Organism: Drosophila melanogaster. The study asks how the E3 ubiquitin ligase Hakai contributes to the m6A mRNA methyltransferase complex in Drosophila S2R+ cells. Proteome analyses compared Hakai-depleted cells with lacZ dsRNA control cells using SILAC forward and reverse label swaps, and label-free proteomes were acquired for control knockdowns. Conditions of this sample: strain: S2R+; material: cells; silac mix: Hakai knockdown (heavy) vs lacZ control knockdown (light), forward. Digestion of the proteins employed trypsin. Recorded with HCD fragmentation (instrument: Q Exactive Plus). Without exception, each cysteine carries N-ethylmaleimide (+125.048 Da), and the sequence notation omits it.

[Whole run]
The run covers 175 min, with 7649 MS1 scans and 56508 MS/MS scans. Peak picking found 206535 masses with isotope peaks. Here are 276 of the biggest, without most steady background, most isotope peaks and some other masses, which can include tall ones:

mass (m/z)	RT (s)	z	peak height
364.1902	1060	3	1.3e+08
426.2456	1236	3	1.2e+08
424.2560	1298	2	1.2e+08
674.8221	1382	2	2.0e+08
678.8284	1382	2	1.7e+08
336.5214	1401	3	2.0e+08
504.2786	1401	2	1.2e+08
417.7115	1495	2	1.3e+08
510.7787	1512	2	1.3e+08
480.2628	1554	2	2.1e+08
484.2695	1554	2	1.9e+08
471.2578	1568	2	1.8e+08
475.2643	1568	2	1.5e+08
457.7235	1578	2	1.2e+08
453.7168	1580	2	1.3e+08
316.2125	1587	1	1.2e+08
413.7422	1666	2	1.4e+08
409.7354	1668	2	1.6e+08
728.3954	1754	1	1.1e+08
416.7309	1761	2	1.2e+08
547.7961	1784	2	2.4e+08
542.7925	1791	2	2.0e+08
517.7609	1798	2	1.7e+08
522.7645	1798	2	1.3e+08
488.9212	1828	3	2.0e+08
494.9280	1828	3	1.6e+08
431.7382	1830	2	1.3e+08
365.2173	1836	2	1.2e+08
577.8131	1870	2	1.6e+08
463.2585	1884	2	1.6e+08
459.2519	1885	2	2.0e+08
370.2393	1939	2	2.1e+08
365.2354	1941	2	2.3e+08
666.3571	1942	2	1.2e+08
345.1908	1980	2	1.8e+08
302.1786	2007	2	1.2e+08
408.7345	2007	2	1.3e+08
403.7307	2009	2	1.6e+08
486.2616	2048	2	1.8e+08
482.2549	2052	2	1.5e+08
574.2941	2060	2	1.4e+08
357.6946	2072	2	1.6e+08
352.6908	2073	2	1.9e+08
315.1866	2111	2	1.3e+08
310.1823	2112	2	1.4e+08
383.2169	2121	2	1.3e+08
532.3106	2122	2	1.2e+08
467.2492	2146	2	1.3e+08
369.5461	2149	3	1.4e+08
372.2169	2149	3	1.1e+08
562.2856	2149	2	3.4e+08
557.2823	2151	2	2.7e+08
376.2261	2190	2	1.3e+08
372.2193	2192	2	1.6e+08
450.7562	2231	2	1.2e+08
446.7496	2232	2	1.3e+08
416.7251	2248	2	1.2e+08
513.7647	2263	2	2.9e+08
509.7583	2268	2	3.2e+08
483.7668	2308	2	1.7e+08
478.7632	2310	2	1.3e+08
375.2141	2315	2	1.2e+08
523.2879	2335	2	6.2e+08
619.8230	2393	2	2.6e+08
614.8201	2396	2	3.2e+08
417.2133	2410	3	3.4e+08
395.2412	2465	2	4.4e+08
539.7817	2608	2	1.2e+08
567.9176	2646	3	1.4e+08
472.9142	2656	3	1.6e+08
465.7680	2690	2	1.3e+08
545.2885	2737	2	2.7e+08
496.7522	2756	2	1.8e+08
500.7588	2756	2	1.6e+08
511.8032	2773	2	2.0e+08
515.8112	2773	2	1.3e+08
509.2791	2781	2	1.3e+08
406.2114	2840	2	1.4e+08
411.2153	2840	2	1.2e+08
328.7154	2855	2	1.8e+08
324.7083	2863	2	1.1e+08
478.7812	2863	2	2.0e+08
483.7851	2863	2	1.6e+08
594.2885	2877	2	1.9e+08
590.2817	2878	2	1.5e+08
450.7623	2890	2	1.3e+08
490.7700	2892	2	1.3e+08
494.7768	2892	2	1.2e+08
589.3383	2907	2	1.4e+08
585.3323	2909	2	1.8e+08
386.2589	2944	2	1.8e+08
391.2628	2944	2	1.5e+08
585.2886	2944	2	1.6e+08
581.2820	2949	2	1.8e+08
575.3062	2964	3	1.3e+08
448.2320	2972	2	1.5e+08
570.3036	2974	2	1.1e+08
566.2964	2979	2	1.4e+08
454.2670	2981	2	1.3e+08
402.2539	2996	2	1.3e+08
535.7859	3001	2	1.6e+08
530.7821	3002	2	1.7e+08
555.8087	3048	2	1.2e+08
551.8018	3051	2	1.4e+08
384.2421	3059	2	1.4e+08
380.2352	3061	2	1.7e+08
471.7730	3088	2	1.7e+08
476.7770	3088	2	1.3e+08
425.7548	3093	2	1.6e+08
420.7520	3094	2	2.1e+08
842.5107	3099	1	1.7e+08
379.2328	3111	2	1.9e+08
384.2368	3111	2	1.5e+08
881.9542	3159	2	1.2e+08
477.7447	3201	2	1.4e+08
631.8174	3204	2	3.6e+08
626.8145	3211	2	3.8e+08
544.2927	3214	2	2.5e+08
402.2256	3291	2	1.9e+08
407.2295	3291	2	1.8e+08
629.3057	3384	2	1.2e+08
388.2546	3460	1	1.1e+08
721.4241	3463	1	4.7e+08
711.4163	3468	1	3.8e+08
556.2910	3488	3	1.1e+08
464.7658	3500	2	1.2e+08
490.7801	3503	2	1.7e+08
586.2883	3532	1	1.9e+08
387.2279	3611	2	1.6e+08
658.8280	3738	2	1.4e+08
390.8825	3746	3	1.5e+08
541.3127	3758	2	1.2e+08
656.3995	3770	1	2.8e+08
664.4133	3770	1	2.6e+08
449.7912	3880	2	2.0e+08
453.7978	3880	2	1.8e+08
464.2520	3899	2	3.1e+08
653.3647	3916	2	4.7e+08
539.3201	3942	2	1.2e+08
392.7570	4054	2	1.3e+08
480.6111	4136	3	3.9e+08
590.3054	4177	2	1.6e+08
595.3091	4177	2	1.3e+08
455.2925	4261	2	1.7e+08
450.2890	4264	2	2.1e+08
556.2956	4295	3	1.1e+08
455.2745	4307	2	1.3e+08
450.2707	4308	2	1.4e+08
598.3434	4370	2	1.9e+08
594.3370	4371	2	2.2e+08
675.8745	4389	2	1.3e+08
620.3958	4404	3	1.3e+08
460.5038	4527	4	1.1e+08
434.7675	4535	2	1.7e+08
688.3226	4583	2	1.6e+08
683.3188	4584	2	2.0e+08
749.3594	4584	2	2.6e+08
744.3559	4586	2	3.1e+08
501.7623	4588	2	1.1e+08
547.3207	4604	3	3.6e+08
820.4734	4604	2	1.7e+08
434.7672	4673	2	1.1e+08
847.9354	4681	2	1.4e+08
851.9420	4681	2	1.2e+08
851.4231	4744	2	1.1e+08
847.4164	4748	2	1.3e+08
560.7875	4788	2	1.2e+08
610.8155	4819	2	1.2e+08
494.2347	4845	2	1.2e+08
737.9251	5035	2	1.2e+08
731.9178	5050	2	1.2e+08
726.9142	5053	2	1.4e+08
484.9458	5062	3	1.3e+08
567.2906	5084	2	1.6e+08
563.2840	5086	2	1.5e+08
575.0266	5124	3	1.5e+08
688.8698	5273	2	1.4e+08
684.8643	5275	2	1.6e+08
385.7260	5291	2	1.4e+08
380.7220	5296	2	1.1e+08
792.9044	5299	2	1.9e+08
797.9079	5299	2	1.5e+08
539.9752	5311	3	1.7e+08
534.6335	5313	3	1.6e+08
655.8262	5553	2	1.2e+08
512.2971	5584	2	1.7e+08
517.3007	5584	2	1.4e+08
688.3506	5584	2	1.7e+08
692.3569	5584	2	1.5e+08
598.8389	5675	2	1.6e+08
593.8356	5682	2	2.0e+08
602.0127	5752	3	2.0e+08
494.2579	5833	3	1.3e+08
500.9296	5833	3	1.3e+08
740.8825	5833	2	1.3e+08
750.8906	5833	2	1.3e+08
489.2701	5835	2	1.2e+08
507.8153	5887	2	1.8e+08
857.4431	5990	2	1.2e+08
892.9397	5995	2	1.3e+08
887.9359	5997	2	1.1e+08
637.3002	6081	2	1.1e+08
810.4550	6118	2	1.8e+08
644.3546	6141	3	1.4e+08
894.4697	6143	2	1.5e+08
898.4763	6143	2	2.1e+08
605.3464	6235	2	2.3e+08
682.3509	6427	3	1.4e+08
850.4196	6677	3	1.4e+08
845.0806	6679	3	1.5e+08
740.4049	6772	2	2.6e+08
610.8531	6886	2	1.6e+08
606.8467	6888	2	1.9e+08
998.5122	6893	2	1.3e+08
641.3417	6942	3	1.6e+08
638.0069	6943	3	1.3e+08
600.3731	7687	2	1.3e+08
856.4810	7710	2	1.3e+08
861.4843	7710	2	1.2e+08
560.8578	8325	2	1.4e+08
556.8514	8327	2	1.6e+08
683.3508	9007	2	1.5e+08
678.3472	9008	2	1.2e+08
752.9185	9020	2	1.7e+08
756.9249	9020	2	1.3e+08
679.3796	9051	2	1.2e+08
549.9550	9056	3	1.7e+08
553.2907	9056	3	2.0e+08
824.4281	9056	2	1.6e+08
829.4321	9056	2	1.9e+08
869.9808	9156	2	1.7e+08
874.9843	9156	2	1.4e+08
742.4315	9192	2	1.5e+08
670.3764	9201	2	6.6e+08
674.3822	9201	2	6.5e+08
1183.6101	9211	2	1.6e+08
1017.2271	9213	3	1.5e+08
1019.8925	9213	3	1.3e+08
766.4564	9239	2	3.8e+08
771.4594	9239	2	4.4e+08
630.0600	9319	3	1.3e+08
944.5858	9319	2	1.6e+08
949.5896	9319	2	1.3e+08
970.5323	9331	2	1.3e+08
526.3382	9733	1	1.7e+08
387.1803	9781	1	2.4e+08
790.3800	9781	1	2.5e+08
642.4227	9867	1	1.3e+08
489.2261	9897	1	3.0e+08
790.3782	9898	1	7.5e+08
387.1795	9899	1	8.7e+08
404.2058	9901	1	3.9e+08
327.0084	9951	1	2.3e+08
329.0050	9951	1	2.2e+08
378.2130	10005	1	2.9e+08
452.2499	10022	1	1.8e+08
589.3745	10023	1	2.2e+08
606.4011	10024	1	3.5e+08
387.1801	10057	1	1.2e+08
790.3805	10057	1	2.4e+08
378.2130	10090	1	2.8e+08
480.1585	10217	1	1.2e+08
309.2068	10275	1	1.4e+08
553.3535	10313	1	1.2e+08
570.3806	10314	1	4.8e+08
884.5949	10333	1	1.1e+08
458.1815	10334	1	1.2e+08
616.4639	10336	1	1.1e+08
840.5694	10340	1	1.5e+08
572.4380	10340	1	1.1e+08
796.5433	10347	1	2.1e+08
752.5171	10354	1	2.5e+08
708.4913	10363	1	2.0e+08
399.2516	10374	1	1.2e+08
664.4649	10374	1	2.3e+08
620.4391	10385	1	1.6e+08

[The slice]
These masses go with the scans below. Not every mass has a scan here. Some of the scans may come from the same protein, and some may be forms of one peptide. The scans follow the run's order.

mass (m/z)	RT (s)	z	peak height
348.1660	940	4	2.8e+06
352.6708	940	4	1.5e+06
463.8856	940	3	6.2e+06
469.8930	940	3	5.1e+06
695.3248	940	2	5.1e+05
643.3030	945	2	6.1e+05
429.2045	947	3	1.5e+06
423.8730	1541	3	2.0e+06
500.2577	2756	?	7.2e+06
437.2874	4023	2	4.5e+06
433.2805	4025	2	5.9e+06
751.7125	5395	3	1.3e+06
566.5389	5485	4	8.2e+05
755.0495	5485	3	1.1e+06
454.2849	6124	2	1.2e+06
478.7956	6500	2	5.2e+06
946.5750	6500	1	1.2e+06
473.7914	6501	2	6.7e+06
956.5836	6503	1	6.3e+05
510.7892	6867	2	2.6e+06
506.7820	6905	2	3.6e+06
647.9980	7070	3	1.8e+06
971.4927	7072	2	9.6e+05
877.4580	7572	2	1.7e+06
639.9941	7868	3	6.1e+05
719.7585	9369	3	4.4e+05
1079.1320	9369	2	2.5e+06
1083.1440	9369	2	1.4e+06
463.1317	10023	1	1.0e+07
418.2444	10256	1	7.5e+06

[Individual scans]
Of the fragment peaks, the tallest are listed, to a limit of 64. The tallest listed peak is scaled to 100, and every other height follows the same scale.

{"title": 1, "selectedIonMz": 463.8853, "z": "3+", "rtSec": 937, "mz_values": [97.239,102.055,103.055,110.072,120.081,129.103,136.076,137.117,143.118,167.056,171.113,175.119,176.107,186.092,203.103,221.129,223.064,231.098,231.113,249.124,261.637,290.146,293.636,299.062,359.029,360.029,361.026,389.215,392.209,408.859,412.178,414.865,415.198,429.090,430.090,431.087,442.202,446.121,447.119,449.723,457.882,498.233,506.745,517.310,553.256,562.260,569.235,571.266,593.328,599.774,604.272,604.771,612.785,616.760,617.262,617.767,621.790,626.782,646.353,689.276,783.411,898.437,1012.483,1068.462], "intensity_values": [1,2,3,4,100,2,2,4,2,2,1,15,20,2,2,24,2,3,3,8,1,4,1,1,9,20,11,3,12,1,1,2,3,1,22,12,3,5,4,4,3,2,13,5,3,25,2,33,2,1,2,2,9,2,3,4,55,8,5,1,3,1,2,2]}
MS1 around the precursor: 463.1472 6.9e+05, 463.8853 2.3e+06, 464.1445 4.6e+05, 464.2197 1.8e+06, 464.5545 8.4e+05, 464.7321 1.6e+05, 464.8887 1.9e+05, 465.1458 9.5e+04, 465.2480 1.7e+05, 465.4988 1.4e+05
Interpretation: FTENDHEKVDR, confident, 99%
Interpreted peaks:
102.06 immonium E
110.07 immonium H
120.08 immonium F
175.12 y1
203.10 TE-CO internal
221.13 a2
231.10 TE internal
231.11 b2-H2O
249.12 b2
290.15 y2
389.22 y3
392.21 y6(2+)
414.87 y10(3+)
449.72 y7(2+)
457.88 precursor-H2O(3+)
498.23 y8-NH3(2+)
506.75 y8(2+)
517.31 y4
562.26 y9-H2O(2+)
571.27 y9(2+)
612.79 y10-H2O(2+)
621.79 y10(2+)
646.35 y5
783.41 y6
898.44 y7
1012.48 y8

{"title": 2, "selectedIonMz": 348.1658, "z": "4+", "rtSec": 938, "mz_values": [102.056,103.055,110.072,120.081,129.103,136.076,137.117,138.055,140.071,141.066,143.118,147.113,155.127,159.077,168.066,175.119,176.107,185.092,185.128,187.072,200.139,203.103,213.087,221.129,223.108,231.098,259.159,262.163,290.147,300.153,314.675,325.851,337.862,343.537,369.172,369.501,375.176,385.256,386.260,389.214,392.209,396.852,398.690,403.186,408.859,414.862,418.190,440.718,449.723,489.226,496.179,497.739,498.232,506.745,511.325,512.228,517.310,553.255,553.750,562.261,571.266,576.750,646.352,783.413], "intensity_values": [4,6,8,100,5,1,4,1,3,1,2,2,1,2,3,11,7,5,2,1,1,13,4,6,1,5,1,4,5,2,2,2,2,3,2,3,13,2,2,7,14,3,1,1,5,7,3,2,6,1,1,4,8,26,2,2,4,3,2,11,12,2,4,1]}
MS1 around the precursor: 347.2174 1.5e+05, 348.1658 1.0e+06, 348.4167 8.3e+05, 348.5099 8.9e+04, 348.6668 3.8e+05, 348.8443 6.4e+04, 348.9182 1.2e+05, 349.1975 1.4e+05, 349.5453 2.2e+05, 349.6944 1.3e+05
The same neutral mass as scan 1, in a different charge state and at about the same time. Shared peaks include that scan's y4, y5, y6, y6(2+), y7(2+), y8(2+), y9(2+) and y10(3+).
Interpretation: FTENDHEKVDR, confident, 99%
Interpreted peaks:
102.06 immonium E
110.07 immonium H
120.08 immonium F
175.12 y1
203.10 TE-CO internal
213.09 TE-H2O internal
221.13 a2
231.10 TE internal
259.16 y4(2+)
290.15 y2
300.15 y7(3+)
314.68 y5-H2O(2+)
389.21 y3
392.21 y6(2+)
414.86 y10(3+)
440.72 y7-H2O(2+)
449.72 y7(2+)
496.18 ENDH internal
497.74 y8-H2O(2+)
498.23 y8-NH3(2+)
506.75 y8(2+)
517.31 y4
562.26 y9-H2O(2+)
571.27 y9(2+)
646.35 y5
783.41 y6

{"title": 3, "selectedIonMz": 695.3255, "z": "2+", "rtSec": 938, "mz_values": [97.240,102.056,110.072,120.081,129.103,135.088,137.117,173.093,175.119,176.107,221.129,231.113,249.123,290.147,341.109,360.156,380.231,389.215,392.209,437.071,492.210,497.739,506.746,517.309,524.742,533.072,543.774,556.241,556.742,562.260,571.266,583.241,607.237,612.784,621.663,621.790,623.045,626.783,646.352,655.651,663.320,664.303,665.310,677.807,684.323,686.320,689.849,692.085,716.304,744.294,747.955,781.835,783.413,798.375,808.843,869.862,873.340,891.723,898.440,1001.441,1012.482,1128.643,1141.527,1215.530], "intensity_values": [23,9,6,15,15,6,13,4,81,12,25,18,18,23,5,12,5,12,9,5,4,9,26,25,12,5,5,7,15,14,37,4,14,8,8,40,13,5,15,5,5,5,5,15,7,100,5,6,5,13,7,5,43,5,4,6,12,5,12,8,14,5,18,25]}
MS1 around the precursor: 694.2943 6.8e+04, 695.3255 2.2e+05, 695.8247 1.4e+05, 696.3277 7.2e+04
The same neutral mass as scan 2, in a different charge state and at about the same time. Recurring here: that scan's y2, y3, y4, y5, y6, y6(2+), y8(2+) and y9(2+).
Interpretation: FTENDHEKVDR, confident, 99%
Interpreted peaks:
102.06 immonium E
110.07 immonium H
120.08 immonium F
175.12 y1
221.13 a2
231.11 b2-H2O
249.12 b2
290.15 y2
360.16 b3-H2O
389.22 y3
392.21 y6(2+)
492.21 b4
497.74 y8-H2O(2+)
506.75 y8(2+)
517.31 y4
562.26 y9-H2O(2+)
571.27 y9(2+)
607.24 b5
612.78 y10-H2O(2+)
621.79 y10(2+)
646.35 y5
686.32 precursor-H2O(2+)
716.30 a6
744.29 b6
783.41 y6
873.34 b7
898.44 y7
1001.44 b8
1012.48 y8
1141.53 y9
1215.53 b10

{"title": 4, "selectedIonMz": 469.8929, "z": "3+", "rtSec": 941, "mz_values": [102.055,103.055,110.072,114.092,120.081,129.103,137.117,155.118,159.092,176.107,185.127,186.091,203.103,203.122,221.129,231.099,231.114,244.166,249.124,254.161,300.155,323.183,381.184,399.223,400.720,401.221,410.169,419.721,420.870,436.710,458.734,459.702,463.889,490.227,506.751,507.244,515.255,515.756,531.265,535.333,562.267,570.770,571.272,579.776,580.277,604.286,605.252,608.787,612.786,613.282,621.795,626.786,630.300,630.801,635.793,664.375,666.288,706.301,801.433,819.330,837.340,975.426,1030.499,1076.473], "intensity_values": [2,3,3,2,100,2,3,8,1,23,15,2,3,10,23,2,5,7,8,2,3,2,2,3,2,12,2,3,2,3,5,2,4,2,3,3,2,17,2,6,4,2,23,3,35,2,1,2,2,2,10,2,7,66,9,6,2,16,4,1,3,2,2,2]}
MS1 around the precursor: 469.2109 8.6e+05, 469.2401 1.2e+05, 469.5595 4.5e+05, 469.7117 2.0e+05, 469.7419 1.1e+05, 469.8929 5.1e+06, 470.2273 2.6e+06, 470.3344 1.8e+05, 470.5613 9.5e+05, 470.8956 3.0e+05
Relative to scan 3, this peptide measures about 18.02 Da heavier. The peaks in common include that scan's b2. Moved by the same mass, divided by the ion's charge: that scan's y4 to 535.33, y5 to 664.38, y6 to 801.43, y6(2+) to 401.22, y8 to 1030.50.
Interpretation: FTENDHEK[+8.0142]VDR[+10.0083], confident, 99%
Interpreted peaks:
102.06 immonium E
110.07 immonium H
120.08 immonium F
185.13 y1
203.10 TE-CO internal
221.13 a2
231.10 TE internal
231.11 b2-H2O
249.12 b2
300.16 y2
399.22 y3
401.22 y6(2+)
420.87 y10(3+)
458.73 y7(2+)
463.89 precursor-H2O(3+)
506.75 y8-H2O(2+)
507.24 y8-NH3(2+)
515.76 y8(2+)
535.33 y4
571.27 y9-H2O(2+)
580.28 y9(2+)
621.80 y10-H2O(2+)
630.80 y10(2+)
664.38 y5
801.43 y6
1030.50 y8

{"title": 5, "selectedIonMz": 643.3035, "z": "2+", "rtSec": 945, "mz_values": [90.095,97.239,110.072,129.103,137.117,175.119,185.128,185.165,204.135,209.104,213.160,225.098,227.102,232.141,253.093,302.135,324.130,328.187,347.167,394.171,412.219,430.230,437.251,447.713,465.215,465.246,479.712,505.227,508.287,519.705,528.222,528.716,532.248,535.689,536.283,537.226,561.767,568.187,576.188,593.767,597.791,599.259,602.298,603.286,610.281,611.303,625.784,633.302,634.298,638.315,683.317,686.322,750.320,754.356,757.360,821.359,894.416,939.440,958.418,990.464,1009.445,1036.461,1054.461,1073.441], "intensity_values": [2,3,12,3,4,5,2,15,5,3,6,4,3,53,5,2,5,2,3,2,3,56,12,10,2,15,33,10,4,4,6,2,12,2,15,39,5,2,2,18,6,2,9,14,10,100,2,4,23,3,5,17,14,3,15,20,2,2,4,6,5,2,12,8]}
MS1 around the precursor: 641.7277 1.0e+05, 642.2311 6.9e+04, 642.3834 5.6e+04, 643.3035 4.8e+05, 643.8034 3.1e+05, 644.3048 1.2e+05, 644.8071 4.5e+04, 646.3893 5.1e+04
Interpretation: VLDHAM[+15.9949]AGQDGR, confident, 99%
Interpreted peaks:
110.07 immonium H
175.12 y1
185.17 a2
209.10 HA internal
213.16 b2
225.10 DH-CO internal
232.14 y2
253.09 DH internal
324.13 DHA internal
328.19 b3
347.17 y3
437.25 a4
447.71 y9-CH4SO(2+)
465.25 b4
479.71 y9(2+)
505.23 y10-CH4SO(2+)
508.29 a5
528.22 y10-H2O(2+)
528.72 y10-NH3(2+)
532.25 y5
536.28 b5
537.23 y10(2+)
561.77 y11-CH4SO(2+)
593.77 y11(2+)
603.29 y6
611.30 precursor-CH4SO(2+)
634.30 precursor-H2O(2+)
683.32 b6
686.32 y7-CH4SO
750.32 y7
754.36 b7
757.36 y8-CH4SO
821.36 y8
894.42 y9-CH4SO
939.44 b9
958.42 y9
990.46 b10-CH4SO
1009.45 y10-CH4SO
1036.46 b10-H2O
1054.46 b10
1073.44 y10

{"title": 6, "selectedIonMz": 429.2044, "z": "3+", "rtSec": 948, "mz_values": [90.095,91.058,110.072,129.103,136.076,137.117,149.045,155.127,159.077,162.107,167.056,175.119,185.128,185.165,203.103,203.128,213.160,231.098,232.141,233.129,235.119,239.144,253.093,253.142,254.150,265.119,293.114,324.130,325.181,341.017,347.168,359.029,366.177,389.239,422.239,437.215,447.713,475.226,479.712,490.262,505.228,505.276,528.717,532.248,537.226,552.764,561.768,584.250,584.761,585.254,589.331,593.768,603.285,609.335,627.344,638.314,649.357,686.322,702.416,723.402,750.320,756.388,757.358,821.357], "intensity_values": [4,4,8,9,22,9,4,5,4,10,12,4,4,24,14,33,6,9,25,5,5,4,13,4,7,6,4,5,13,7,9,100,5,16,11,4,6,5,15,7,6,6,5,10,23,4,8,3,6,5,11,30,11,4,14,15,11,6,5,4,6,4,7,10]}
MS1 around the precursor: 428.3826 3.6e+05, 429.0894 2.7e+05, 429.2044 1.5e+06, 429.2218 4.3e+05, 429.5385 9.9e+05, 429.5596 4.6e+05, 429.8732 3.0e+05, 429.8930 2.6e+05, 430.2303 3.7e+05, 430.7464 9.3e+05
Same neutral mass as scan 5, in a different charge state and at about the same time. Recurring here: scan 5's y3, y5, y6, y7, y8, y9(2+), y10(2+) and y11(2+).
Interpretation: VLDHAM[+15.9949]AGQDGR, confident, 99%
Interpreted peaks:
110.07 immonium H
175.12 y1
185.17 a2
213.16 b2
232.14 y2
233.13 b4(2+)
324.13 DHA internal
347.17 y3
366.18 LDH internal
437.22 LDHA internal
447.71 y9-CH4SO(2+)
475.23 y4
479.71 y9(2+)
505.23 y10-CH4SO(2+)
528.72 y10-NH3(2+)
532.25 y5
537.23 y10(2+)
561.77 y11-CH4SO(2+)
584.76 y11-H2O(2+)
585.25 y11-NH3(2+)
593.77 y11(2+)
603.29 y6
686.32 y7-CH4SO
750.32 y7
757.36 y8-CH4SO
821.36 y8

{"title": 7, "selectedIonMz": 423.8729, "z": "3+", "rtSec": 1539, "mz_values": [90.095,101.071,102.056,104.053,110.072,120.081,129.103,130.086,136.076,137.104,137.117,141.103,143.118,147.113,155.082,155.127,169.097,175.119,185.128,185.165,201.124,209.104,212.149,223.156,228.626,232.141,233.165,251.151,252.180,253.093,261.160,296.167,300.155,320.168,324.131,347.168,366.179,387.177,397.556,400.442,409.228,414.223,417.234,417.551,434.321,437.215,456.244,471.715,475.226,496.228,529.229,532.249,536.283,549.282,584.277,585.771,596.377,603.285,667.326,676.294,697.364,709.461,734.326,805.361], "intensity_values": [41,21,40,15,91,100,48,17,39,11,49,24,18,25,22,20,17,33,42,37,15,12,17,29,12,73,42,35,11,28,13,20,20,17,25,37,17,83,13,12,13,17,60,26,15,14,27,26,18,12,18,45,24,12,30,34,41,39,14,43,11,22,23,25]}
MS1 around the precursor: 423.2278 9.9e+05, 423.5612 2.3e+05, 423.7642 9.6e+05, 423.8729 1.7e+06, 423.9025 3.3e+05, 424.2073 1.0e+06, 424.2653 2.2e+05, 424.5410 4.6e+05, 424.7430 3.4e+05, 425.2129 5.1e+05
Compared with scan 6, this peptide measures about 15.99 Da lighter. The peaks in common include that scan's y1, y2, y3, y4, y5 and y6. Shifted by that mass, divided by the ion's charge: scan 6's y7 to 734.33, y8 to 805.36, y9(2+) to 471.72, y10(2+) to 529.23, y11(2+) to 585.77.
Interpretation: VLDHAMAGQDGR, confident, 99%
Interpreted peaks:
101.07 immonium Q
104.05 immonium M
110.07 immonium H
175.12 y1
185.17 a2
232.14 y2
324.13 DHA internal
347.17 y3
366.18 LDH internal
437.22 LDHA internal
471.72 y9(2+)
475.23 y4
529.23 y10(2+)
532.25 y5
536.28 b5
585.77 y11(2+)
603.29 y6
667.33 b6
734.33 y7
805.36 y8

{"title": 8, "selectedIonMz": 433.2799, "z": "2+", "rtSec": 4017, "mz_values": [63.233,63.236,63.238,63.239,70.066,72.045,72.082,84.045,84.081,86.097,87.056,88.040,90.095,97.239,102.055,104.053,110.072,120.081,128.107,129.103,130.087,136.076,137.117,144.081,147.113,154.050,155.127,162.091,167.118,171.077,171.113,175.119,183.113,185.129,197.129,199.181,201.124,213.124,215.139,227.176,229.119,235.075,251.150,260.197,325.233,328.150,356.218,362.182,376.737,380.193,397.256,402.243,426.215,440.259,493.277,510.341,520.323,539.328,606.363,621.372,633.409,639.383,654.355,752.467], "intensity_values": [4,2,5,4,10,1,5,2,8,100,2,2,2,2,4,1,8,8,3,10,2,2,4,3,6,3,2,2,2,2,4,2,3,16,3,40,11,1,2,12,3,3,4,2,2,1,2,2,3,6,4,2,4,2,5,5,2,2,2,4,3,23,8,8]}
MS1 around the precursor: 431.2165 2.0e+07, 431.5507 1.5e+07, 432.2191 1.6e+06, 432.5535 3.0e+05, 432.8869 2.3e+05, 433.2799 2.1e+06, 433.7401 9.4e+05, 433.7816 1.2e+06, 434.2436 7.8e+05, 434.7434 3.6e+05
Interpretation: LLELHLK, confident, 99%
Interpreted peaks:
84.05 immonium E-H2O
84.08 immonium K-NH3
86.10 immonium L/I
102.06 immonium E
110.07 immonium H
129.10 y1-H2O
130.09 y1-NH3
147.11 y1
199.18 a2
227.18 b2
251.15 LH internal
260.20 y2
356.22 b3
362.18 ELH-H2O internal
376.74 y6(2+)
380.19 ELH internal
397.26 y3
493.28 LELH internal
510.34 y4
606.36 b5
621.37 y5-H2O
639.38 y5
752.47 y6

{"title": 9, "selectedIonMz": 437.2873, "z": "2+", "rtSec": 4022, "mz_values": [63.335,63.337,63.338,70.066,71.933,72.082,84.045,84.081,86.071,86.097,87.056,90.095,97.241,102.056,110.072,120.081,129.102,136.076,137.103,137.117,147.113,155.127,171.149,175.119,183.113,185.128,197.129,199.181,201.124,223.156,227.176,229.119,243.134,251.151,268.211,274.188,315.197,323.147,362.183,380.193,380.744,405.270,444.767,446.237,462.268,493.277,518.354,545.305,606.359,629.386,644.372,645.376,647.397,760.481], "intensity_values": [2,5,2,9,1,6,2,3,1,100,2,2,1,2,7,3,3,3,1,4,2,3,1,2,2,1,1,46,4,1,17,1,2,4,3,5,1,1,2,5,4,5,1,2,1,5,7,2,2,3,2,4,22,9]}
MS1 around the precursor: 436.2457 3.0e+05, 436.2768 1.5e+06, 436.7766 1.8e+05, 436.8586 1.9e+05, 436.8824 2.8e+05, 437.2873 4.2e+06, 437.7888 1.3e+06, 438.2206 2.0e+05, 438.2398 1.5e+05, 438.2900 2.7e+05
Relative to scan 8, the neutral mass is about 8.01 Da heavier. Recurring here: that scan's b2 and b5. Shifted by that mass: that scan's y1 to 155.13, y2 to 268.21, y3 to 405.27, y4 to 518.35, y5 to 647.40.
Interpretation: LLELHLK[+8.0142], confident, 99%
Interpreted peaks:
84.05 immonium E-H2O
86.10 immonium L/I
102.06 immonium E
110.07 immonium H
137.12 y1-H2O
155.13 y1
199.18 a2
223.16 LH-CO internal
227.18 b2
243.13 LE internal
251.15 LH internal
268.21 y2
315.20 y5-H2O(2+)
362.18 ELH-H2O internal
380.19 ELH internal
380.74 y6(2+)
405.27 y3
493.28 LELH internal
518.35 y4
606.36 b5
629.39 y5-H2O
647.40 y5
760.48 y6

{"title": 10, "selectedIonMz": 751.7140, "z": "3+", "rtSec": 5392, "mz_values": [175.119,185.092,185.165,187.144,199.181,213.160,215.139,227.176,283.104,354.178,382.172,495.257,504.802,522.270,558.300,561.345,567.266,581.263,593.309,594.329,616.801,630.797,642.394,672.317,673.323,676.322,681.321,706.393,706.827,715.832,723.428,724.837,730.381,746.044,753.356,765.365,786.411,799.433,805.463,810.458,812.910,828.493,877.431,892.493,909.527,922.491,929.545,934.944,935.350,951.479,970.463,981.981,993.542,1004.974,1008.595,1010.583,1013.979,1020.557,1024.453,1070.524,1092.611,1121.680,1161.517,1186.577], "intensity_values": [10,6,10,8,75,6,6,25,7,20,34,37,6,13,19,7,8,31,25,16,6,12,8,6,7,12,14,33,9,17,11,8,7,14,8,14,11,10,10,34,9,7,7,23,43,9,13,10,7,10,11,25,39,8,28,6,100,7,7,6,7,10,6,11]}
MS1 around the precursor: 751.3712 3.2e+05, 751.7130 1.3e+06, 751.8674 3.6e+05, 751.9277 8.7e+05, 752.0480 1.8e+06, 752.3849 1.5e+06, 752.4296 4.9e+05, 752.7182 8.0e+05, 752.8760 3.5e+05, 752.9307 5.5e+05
Interpretation: LISADEHEEHVTSVIASM[+15.9949]LR, confident, 99%
Interpreted peaks:
175.12 y1
185.17 VI-CO internal
199.18 a2
213.16 VI internal
227.18 b2
522.27 y4
581.26 b10(2+)
593.31 y5
630.80 b11(2+)
642.39 y6-CH4SO
672.32 b12-H2O(2+)
676.32 y18(3+)
681.32 b12(2+)
706.39 y6
715.83 b13-H2O(2+)
724.84 b13(2+)
730.38 precursor-CH4SO(3+)
765.37 b14-H2O(2+)
805.46 y7
812.91 y14(2+)
828.49 y8-CH4SO
877.43 y15(2+)
892.49 y8
929.55 y9-CH4SO
934.94 y16(2+)
970.46 y17(2+)
981.98 y18-CH4SO(2+)
993.54 y9
1004.97 y18-H2O(2+)
1013.98 y18(2+)
1024.45 b9
1070.52 y19(2+)
1092.61 y10
1161.52 b10

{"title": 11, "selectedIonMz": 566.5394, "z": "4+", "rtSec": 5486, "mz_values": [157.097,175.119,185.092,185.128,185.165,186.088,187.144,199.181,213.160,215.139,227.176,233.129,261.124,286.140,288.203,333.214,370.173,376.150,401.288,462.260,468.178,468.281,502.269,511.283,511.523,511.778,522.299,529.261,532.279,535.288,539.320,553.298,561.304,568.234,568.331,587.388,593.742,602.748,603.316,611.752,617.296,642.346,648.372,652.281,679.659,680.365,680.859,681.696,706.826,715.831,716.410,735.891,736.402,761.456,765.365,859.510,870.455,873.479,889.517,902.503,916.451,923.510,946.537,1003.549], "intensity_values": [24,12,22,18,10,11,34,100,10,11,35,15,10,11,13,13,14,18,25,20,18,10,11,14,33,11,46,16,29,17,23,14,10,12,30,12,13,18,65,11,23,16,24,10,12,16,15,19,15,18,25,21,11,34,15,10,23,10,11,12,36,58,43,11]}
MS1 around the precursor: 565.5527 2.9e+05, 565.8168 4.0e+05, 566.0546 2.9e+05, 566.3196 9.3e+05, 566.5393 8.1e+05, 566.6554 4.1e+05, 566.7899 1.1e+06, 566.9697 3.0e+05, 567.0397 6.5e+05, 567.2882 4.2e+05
Against scan 10, the neutral mass is about 10.01 Da heavier. Shared peaks include scan 10's b2. Moved by the same mass: that scan's y1 to 185.13, y4 to 532.28, y5 to 603.32, y8 to 902.50, y9 to 1003.55.
Interpretation: LISADEHEEHVTSVIASM[+15.9949]LR[+10.0083], probable, 90%
Interpreted peaks:
185.13 y1
199.18 a2
227.18 b2
468.28 y4-CH4SO
532.28 y4
539.32 y5-CH4SO
603.32 y5
679.66 y18(3+)
715.83 b13-H2O(2+)
765.37 b14-H2O(2+)
902.50 y8
1003.55 y9

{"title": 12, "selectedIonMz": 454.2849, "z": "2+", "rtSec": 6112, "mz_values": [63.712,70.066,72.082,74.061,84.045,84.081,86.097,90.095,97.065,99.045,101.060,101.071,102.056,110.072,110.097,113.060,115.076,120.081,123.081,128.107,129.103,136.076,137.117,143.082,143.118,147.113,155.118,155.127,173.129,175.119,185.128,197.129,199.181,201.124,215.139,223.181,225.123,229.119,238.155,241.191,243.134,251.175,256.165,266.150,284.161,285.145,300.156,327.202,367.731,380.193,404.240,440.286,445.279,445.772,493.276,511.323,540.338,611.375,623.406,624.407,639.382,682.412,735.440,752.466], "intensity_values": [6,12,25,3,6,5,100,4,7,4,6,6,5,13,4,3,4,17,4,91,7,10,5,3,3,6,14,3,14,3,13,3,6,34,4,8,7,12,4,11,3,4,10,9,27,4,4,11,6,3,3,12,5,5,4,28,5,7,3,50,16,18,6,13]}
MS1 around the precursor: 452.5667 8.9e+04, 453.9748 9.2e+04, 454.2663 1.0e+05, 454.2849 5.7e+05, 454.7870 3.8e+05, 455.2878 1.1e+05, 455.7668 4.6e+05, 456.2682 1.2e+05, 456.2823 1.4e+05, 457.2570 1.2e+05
Interpretation: [+42.0106]-LLELHLK, unlikely, 25% or other, likely, 75%
Interpreted peaks:
84.05 immonium E-H2O
84.08 immonium K-NH3
86.10 immonium L/I
102.06 immonium E
110.07 immonium H
128.11 a1
129.10 y1-H2O
147.11 y1
241.19 a2
251.18 b2-H2O
367.73 y6-H2O(2+)
380.19 ELH internal
445.28 precursor-H2O(2+)
445.77 precursor-NH3(2+)
493.28 LELH internal
639.38 y5
735.44 y6-NH3
752.47 y6

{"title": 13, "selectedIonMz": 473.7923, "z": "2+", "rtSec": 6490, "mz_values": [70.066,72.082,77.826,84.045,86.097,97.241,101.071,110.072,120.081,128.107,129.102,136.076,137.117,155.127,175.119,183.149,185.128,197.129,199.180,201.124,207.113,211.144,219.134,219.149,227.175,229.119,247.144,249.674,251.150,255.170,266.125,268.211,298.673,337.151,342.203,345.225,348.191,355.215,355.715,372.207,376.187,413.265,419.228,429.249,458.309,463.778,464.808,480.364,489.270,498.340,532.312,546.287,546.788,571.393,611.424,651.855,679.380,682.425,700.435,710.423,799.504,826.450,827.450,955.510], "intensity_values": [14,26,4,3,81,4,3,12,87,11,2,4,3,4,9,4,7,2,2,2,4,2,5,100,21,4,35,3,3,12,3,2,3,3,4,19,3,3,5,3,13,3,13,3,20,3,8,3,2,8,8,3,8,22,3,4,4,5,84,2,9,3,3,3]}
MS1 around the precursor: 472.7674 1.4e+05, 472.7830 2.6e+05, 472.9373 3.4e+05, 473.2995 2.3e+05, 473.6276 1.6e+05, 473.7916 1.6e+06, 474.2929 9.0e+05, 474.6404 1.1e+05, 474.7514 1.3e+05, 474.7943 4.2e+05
Interpretation: FVEILGLR, confident, 99%
Interpreted peaks:
72.08 immonium V
84.05 immonium E-H2O
86.10 immonium L/I
120.08 immonium F
175.12 y1
199.18 IL-CO internal
201.12 VE-CO internal
219.15 a2
227.18 IL internal
229.12 VE internal
247.14 b2
342.20 VEI internal
345.23 y3
348.19 a3
376.19 b3
458.31 y4
489.27 b4
571.39 y5
682.43 y6-H2O
700.44 y6
799.50 y7

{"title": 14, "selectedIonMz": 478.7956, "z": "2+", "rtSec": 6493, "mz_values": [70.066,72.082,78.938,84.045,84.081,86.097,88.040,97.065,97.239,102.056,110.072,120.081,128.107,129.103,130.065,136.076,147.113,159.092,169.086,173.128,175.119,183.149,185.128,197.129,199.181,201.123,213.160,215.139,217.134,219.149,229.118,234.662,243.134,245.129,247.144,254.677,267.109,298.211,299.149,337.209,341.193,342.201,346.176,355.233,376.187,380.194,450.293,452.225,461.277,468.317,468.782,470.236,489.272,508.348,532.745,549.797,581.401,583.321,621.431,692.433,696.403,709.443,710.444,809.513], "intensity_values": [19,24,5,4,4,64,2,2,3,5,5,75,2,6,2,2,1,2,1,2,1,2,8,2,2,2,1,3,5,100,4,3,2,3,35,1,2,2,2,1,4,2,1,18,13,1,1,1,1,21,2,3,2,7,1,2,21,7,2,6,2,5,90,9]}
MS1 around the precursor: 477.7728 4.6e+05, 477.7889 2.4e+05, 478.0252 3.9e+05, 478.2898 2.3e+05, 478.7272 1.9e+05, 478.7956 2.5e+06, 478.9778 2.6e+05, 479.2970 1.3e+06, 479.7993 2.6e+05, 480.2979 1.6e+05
Relative to scan 13, the neutral mass is about 10.01 Da heavier. Recurring here: scan 13's b2, b3 and b4. Shifted by that mass: that scan's y1 to 185.13, y3 to 355.23, y4 to 468.32, y5 to 581.40, y6 to 710.44.
Interpretation: FVEILGLR[+10.0083], confident, 99%
Interpreted peaks:
72.08 immonium V
84.05 immonium E-H2O
86.10 immonium L/I
102.06 immonium E
120.08 immonium F
185.13 y1
201.12 VE-CO internal
215.14 EI-CO internal
219.15 a2
229.12 VE internal
234.66 y4(2+)
243.13 EI internal
247.14 b2
298.21 y2
342.20 VEI internal
355.23 y3
376.19 b3
461.28 a4
468.32 y4
489.27 b4
581.40 y5
692.43 y6-H2O
710.44 y6
809.51 y7

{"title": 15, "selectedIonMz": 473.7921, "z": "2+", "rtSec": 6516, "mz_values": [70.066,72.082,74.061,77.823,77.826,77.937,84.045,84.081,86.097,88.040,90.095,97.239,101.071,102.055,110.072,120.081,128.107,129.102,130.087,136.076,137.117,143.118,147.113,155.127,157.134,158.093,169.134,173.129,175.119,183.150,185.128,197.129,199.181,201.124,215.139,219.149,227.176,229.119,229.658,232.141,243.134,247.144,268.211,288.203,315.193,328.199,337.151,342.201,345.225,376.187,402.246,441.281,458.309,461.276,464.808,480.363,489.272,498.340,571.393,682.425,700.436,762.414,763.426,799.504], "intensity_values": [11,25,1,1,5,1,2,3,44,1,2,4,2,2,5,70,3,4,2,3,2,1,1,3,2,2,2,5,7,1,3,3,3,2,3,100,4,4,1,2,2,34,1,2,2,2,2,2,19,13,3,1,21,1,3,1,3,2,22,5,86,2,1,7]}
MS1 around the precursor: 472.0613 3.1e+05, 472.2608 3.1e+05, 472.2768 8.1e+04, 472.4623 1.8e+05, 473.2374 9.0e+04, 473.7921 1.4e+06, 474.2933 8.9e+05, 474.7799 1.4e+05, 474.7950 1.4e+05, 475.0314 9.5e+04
The same precursor as scan 13 and at about the same time. The peaks in common include scan 13's b3, b4, y1, y3, y4, y5, y6 and y7.
Interpretation: FVEILGLR, confident, 99%
Interpreted peaks:
72.08 immonium V
84.05 immonium E-H2O
86.10 immonium L/I
102.06 immonium E
120.08 immonium F
158.09 y1-NH3
175.12 y1
199.18 IL-CO internal
201.12 VE-CO internal
215.14 EI-CO internal
219.15 a2
227.18 IL internal
229.12 VE internal
229.66 y4(2+)
243.13 EI internal
247.14 b2
288.20 y2
328.20 y3-NH3
342.20 VEI internal
345.23 y3
376.19 b3
441.28 y4-NH3
458.31 y4
461.28 a4
489.27 b4
571.39 y5
682.43 y6-H2O
700.44 y6
799.50 y7

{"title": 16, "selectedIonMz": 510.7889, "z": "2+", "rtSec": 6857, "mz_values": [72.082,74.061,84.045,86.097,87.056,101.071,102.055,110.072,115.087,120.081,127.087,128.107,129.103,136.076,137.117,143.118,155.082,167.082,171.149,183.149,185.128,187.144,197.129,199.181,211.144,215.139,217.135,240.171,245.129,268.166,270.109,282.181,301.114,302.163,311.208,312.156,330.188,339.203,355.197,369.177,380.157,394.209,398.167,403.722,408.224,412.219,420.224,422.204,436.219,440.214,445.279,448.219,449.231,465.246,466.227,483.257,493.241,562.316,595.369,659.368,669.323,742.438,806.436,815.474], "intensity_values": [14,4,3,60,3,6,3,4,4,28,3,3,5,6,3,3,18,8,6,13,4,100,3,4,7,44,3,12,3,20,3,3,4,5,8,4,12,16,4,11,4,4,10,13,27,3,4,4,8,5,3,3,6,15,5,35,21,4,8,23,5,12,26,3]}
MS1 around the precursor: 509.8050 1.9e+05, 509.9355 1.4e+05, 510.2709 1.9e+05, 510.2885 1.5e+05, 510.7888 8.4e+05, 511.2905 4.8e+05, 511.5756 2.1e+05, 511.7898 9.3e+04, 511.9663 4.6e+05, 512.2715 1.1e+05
Interpretation: TIFPLFM[+15.9949]K[+8.0142], confident, 99%
Interpreted peaks:
74.06 a1
86.10 immonium L/I
120.08 immonium F
137.12 y1-H2O
183.15 PL-CO internal
187.14 a2
197.13 b2-H2O
211.14 PL internal
215.14 b2
217.14 FP-CO internal
245.13 FP internal
302.16 y2
330.19 y5(2+)
403.72 y6(2+)
449.23 y3
562.32 y4
595.37 y5-CH4SO
659.37 y5
742.44 y6-CH4SO
806.44 y6

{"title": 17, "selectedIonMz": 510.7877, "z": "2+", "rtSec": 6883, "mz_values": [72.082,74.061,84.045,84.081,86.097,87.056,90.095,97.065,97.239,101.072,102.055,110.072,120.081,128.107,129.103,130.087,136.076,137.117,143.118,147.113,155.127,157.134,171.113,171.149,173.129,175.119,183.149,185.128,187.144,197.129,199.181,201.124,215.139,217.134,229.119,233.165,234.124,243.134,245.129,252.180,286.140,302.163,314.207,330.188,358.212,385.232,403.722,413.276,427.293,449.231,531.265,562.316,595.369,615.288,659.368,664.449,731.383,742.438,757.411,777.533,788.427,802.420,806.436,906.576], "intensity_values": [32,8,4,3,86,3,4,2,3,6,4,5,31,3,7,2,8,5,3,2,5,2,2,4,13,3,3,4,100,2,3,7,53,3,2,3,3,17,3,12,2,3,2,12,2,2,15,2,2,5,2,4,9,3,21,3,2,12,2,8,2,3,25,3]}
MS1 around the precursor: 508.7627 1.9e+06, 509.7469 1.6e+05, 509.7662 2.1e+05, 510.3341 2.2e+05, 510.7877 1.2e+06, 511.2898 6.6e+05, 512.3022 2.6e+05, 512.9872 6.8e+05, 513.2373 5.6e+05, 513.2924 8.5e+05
The same precursor as scan 16 and at about the same time. Shared peaks include that scan's b2, y2, y3, y4, y5, y5(2+), y6 and y6(2+).
Interpretation: TIFPLFM[+15.9949]K[+8.0142], confident, 99%
Interpreted peaks:
74.06 a1
86.10 immonium L/I
120.08 immonium F
137.12 y1-H2O
155.13 y1
187.14 a2
197.13 b2-H2O
215.14 b2
217.13 FP-CO internal
245.13 FP internal
302.16 y2
330.19 y5(2+)
358.21 IFP internal
385.23 y3-CH4SO
403.72 y6(2+)
449.23 y3
562.32 y4
595.37 y5-CH4SO
659.37 y5
742.44 y6-CH4SO
806.44 y6

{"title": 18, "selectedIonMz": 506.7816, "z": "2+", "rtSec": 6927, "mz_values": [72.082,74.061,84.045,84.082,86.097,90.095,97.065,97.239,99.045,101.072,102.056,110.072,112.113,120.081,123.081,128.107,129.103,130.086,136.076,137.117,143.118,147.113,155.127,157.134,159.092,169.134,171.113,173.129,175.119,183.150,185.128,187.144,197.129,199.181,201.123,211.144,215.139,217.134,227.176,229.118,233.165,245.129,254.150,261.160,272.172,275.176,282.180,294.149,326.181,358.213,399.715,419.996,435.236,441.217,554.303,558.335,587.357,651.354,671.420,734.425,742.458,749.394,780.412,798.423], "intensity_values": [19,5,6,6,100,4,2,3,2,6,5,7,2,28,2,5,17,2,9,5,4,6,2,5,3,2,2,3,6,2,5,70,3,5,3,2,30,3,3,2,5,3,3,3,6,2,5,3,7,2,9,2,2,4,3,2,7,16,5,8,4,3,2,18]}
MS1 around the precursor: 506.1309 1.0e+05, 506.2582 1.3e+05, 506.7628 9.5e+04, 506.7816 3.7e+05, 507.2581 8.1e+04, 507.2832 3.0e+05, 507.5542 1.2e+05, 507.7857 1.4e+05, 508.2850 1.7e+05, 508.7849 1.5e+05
Compared with scan 17, this peptide measures about 8.01 Da lighter. Recurring here: scan 17's b2. Shifted by that mass: scan 17's y1 to 147.11, y2 to 294.15, y3 to 441.22, y4 to 554.30, y5 to 651.35.
Interpretation: TIFPLFM[+15.9949]K, confident, 99%
Interpreted peaks:
74.06 a1
84.08 immonium K-NH3
86.10 immonium L/I
120.08 immonium F
129.10 y1-H2O
130.09 y1-NH3
147.11 y1
183.15 PL-CO internal
187.14 a2
197.13 b2-H2O
211.14 PL internal
215.14 b2
217.13 FP-CO internal
233.17 IF-CO internal
245.13 FP internal
261.16 IF internal
294.15 y2
326.18 y5(2+)
358.21 IFP internal
399.72 y6(2+)
441.22 y3
554.30 y4
587.36 y5-CH4SO
651.35 y5
734.43 y6-CH4SO
798.42 y6

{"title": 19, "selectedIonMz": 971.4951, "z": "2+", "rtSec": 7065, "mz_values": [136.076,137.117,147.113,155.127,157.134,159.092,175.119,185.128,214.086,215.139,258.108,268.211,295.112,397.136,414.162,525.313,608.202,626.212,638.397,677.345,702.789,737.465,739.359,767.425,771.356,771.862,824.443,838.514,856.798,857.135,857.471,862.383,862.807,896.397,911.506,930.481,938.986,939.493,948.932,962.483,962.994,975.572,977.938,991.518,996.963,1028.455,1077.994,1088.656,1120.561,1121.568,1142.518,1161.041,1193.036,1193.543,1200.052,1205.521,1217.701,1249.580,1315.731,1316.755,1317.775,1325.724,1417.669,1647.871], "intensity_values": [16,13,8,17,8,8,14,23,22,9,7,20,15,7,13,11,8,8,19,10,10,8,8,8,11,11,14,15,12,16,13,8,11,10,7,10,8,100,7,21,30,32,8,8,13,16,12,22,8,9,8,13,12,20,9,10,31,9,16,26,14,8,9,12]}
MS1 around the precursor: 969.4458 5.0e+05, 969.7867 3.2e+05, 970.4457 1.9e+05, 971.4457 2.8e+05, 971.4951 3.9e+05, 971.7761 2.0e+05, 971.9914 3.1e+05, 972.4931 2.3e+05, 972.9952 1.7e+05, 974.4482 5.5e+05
Interpretation: FM[+15.9949]DSEVELHTVIQELK[+8.0142], confident, 99%
Interpreted peaks:
137.12 y1-H2O
155.13 y1
268.21 y2
295.11 b2
525.31 y4
608.20 b5-H2O
626.21 b5
638.40 y5
737.47 y6
824.44 y14(2+)
838.51 y7
939.49 precursor-CH4SO(2+)
962.48 precursor-H2O(2+)
975.57 y8
1088.66 y9
1205.52 b10
1217.70 y10
1417.67 b12
1647.87 y14

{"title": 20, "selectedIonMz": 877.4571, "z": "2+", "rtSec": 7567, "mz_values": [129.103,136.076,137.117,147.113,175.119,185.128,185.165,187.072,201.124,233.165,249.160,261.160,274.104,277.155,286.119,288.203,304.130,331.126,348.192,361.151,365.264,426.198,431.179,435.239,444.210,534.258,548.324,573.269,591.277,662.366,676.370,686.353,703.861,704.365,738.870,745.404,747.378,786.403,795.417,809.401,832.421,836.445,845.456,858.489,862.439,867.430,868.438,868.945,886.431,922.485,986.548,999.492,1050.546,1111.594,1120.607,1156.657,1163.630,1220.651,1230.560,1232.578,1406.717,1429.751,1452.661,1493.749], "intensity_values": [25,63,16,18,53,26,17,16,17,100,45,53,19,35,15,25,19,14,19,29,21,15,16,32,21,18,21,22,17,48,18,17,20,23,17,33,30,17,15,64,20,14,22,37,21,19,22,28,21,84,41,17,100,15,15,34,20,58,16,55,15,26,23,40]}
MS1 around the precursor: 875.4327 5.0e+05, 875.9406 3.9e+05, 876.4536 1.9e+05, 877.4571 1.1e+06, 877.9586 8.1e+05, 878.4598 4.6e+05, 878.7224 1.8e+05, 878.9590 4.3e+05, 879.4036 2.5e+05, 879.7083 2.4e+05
Interpretation: FLSGEGLQLM[+15.9949]NLM[+15.9949]LR, confident, 99%
Interpreted peaks:
175.12 y1
187.07 GE internal
201.12 LS internal
233.17 a2
261.16 b2
274.10 SGE internal
288.20 y2
331.13 SGEG internal
348.19 b3
435.24 y3
534.26 b5
548.32 y4
573.27 b6-H2O
591.28 b6
662.37 y5
676.37 a7
686.35 b7-H2O
703.86 y12(2+)
704.37 b7
738.87 y13-NH3(2+)
745.40 y6-CH4SO
747.38 y13(2+)
809.40 y6
832.42 b8
845.46 precursor-CH4SO(2+)
858.49 y7-CH4SO
868.95 precursor-NH3(2+)
922.49 y7
986.55 y8-CH4SO
1050.55 y8
1156.66 y10-CH4SO
1163.63 y9
1220.65 y10
1406.72 y12
1429.75 y13-CH4SO
1493.75 y13

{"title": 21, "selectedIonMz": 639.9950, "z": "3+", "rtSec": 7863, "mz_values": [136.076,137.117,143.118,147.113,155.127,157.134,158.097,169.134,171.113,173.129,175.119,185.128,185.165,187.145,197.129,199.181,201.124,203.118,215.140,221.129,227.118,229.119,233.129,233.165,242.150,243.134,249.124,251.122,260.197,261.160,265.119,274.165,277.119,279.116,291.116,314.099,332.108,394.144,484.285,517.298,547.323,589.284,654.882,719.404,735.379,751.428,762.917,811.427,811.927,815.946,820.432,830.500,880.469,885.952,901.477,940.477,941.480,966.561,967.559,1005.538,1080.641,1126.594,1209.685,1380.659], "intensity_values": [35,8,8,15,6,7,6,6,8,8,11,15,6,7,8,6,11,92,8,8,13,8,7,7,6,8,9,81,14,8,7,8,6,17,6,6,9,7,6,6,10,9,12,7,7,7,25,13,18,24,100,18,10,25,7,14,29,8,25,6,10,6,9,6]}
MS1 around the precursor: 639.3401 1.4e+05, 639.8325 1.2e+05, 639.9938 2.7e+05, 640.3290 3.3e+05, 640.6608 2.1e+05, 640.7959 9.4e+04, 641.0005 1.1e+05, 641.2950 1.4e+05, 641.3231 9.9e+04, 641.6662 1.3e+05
Interpretation: FMDSEVELHTVIQELK, confident, 99%
Interpreted peaks:
147.11 y1
173.13 TV-CO internal
201.12 TV internal
215.14 EL-CO internal
229.12 EV internal
242.15 IQ internal
243.13 EL internal
251.12 a2
260.20 y2
279.12 b2
314.10 DSE-H2O internal
332.11 DSE internal
394.14 b3
484.29 y8(2+)
517.30 y4
654.88 y11(2+)
719.40 y12(2+)
762.92 y13(2+)
811.43 y14-H2O(2+)
811.93 y14-H2O(2+) M+1
820.43 y14(2+)
830.50 y7
885.95 y15(2+)
967.56 y8
1080.64 y9
1209.69 y10

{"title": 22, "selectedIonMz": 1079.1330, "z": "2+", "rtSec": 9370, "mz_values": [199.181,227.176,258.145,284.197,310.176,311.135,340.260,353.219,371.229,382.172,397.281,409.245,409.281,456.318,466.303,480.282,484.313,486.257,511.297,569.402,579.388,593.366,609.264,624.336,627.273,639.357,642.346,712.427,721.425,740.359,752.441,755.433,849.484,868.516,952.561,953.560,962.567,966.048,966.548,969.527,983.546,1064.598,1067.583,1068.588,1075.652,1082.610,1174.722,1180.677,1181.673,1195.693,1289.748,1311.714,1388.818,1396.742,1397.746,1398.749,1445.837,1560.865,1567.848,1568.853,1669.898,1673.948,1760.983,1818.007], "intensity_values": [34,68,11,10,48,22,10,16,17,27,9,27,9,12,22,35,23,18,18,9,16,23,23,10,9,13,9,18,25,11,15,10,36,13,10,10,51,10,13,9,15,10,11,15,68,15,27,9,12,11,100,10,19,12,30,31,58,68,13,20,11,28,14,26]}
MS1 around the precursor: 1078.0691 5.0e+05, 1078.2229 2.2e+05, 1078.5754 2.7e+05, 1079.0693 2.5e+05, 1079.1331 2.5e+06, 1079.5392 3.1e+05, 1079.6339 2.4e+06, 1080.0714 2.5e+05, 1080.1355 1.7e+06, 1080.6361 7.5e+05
Interpretation: LLLGSLDGVDVLLQQLAVYK, confident, 99%
Interpreted peaks:
199.18 a2
227.18 b2
258.15 LGS internal
284.20 LLG internal
310.18 y2
340.26 b3
371.23 LLGS internal
397.28 b4
409.25 y3
456.32 a5
466.30 b5-H2O
480.28 y4
484.31 b5
579.39 b6-H2O
593.37 y5
712.43 b7
721.43 y6
849.48 y7
868.52 b9
962.57 y8
966.05 y18(2+)
966.55 y18(2+) M+1
983.55 b10
1064.60 b11-H2O
1075.65 y9
1082.61 b11
1174.72 y10
1195.69 b12
1289.75 y11
1388.82 y12
1445.84 y13
1560.87 y14
1673.95 y15
1760.98 y16
1818.01 y17

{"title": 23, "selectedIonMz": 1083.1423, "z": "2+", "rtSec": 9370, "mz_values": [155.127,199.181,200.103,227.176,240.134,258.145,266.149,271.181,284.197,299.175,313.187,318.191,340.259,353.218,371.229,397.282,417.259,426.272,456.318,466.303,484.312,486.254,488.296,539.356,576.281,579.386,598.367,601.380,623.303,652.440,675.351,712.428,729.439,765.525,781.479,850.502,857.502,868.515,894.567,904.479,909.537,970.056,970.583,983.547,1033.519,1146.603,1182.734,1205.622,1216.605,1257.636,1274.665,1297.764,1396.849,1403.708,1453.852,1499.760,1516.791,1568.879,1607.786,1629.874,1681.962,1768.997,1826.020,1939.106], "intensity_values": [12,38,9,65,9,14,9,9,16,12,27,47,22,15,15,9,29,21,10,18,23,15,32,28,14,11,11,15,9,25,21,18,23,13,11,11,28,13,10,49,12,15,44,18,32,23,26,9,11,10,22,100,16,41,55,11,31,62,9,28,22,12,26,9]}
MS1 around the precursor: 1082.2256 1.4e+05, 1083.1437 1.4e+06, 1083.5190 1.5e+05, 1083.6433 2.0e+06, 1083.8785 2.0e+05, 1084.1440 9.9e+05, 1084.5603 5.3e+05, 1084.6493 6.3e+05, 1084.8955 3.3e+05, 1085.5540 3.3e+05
Against scan 22, the neutral mass is about 8.02 Da heavier. Recurring here: that scan's b2, b3, b4, b5, b7, b9 and b10. Shifted by that mass: scan 22's y2 to 318.19, y3 to 417.26, y4 to 488.30, y5 to 601.38, y6 to 729.44.
Interpretation: LLLGSLDGVDVLLQQLAVYK[+8.0142], confident, 99%
Interpreted peaks:
155.13 y1
199.18 a2
227.18 b2
240.13 LGS-H2O internal
258.15 LGS internal
284.20 LLG internal
313.19 QLA internal
318.19 y2
340.26 b3
371.23 LLGS internal
397.28 b4
417.26 y3
456.32 a5
466.30 b5-H2O
484.31 b5
488.30 y4
579.39 b6-H2O
601.38 y5
712.43 b7
729.44 y6
850.50 b9-H2O
857.50 y7
868.52 b9
970.06 y18(2+)
970.58 y8
983.55 b10
1182.73 y10
1297.76 y11
1453.85 y13
1568.88 y14
1681.96 y15
1769.00 y16
1826.02 y17
1939.11 y18

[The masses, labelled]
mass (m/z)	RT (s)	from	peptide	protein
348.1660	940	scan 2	FTENDHEKVDR	LD41978p (Q9VHJ7)
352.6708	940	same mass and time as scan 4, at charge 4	FTENDHEK[+8.0142]VDR[+10.0083]	LD41978p (Q9VHJ7)
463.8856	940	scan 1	FTENDHEKVDR	LD41978p (Q9VHJ7)
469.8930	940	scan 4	FTENDHEK[+8.0142]VDR[+10.0083]	LD41978p (Q9VHJ7)
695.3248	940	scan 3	FTENDHEKVDR	LD41978p (Q9VHJ7)
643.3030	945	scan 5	VLDHAM[+15.9949]AGQDGR	LD41978p (Q9VHJ7)
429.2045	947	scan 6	VLDHAM[+15.9949]AGQDGR	LD41978p (Q9VHJ7)
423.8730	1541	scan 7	VLDHAMAGQDGR	LD41978p (Q9VHJ7)
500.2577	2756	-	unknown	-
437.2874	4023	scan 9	LLELHLK[+8.0142]	LD41978p (Q9VHJ7)
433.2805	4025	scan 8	LLELHLK	LD41978p (Q9VHJ7)
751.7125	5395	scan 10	LISADEHEEHVTSVIASM[+15.9949]LR	LD41978p (Q9VHJ7)
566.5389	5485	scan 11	LISADEHEEHVTSVIASM[+15.9949]LR[+10.0083]	LD41978p (Q9VHJ7)
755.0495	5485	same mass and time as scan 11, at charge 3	LISADEHEEHVTSVIASM[+15.9949]LR[+10.0083]	LD41978p (Q9VHJ7)
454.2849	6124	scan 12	[+42.0106]-LLELHLK (only a guess)	LD41978p (Q9VHJ7), if the peptide is right
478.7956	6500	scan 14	FVEILGLR[+10.0083]	LD41978p (Q9VHJ7)
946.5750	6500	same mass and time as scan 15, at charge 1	FVEILGLR	LD41978p (Q9VHJ7)
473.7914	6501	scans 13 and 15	FVEILGLR	LD41978p (Q9VHJ7)
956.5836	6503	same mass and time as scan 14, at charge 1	FVEILGLR[+10.0083]	LD41978p (Q9VHJ7)
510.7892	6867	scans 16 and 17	TIFPLFM[+15.9949]K[+8.0142]	LD41978p (Q9VHJ7)
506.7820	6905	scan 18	TIFPLFM[+15.9949]K	LD41978p (Q9VHJ7)
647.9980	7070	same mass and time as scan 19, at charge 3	FM[+15.9949]DSEVELHTVIQELK[+8.0142]	LD41978p (Q9VHJ7)
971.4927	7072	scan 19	FM[+15.9949]DSEVELHTVIQELK[+8.0142]	LD41978p (Q9VHJ7)
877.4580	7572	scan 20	FLSGEGLQLM[+15.9949]NLM[+15.9949]LR	LD41978p (Q9VHJ7)
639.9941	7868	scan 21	FMDSEVELHTVIQELK	LD41978p (Q9VHJ7)
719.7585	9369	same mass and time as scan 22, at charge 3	LLLGSLDGVDVLLQQLAVYK	LD41978p (Q9VHJ7)
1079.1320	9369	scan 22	LLLGSLDGVDVLLQQLAVYK	LD41978p (Q9VHJ7)
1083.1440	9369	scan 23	LLLGSLDGVDVLLQQLAVYK[+8.0142]	LD41978p (Q9VHJ7)
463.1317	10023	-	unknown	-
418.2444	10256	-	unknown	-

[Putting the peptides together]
- Scans 1, 2, 3, 4, 5, 6, 7, 8, 9, 10, 11, 13, 14, 15, 16, 17, 18, 19, 20, 21, 22 and 23: 9 peptides of LD41978p (Dmel\CG11964, Q9VHJ7). These scans cover residues 134-149, 302-321, 354-368, 380-391, 397-412, 421-440 and 454-471 of its 581 residues. Scan 12 may belong here too.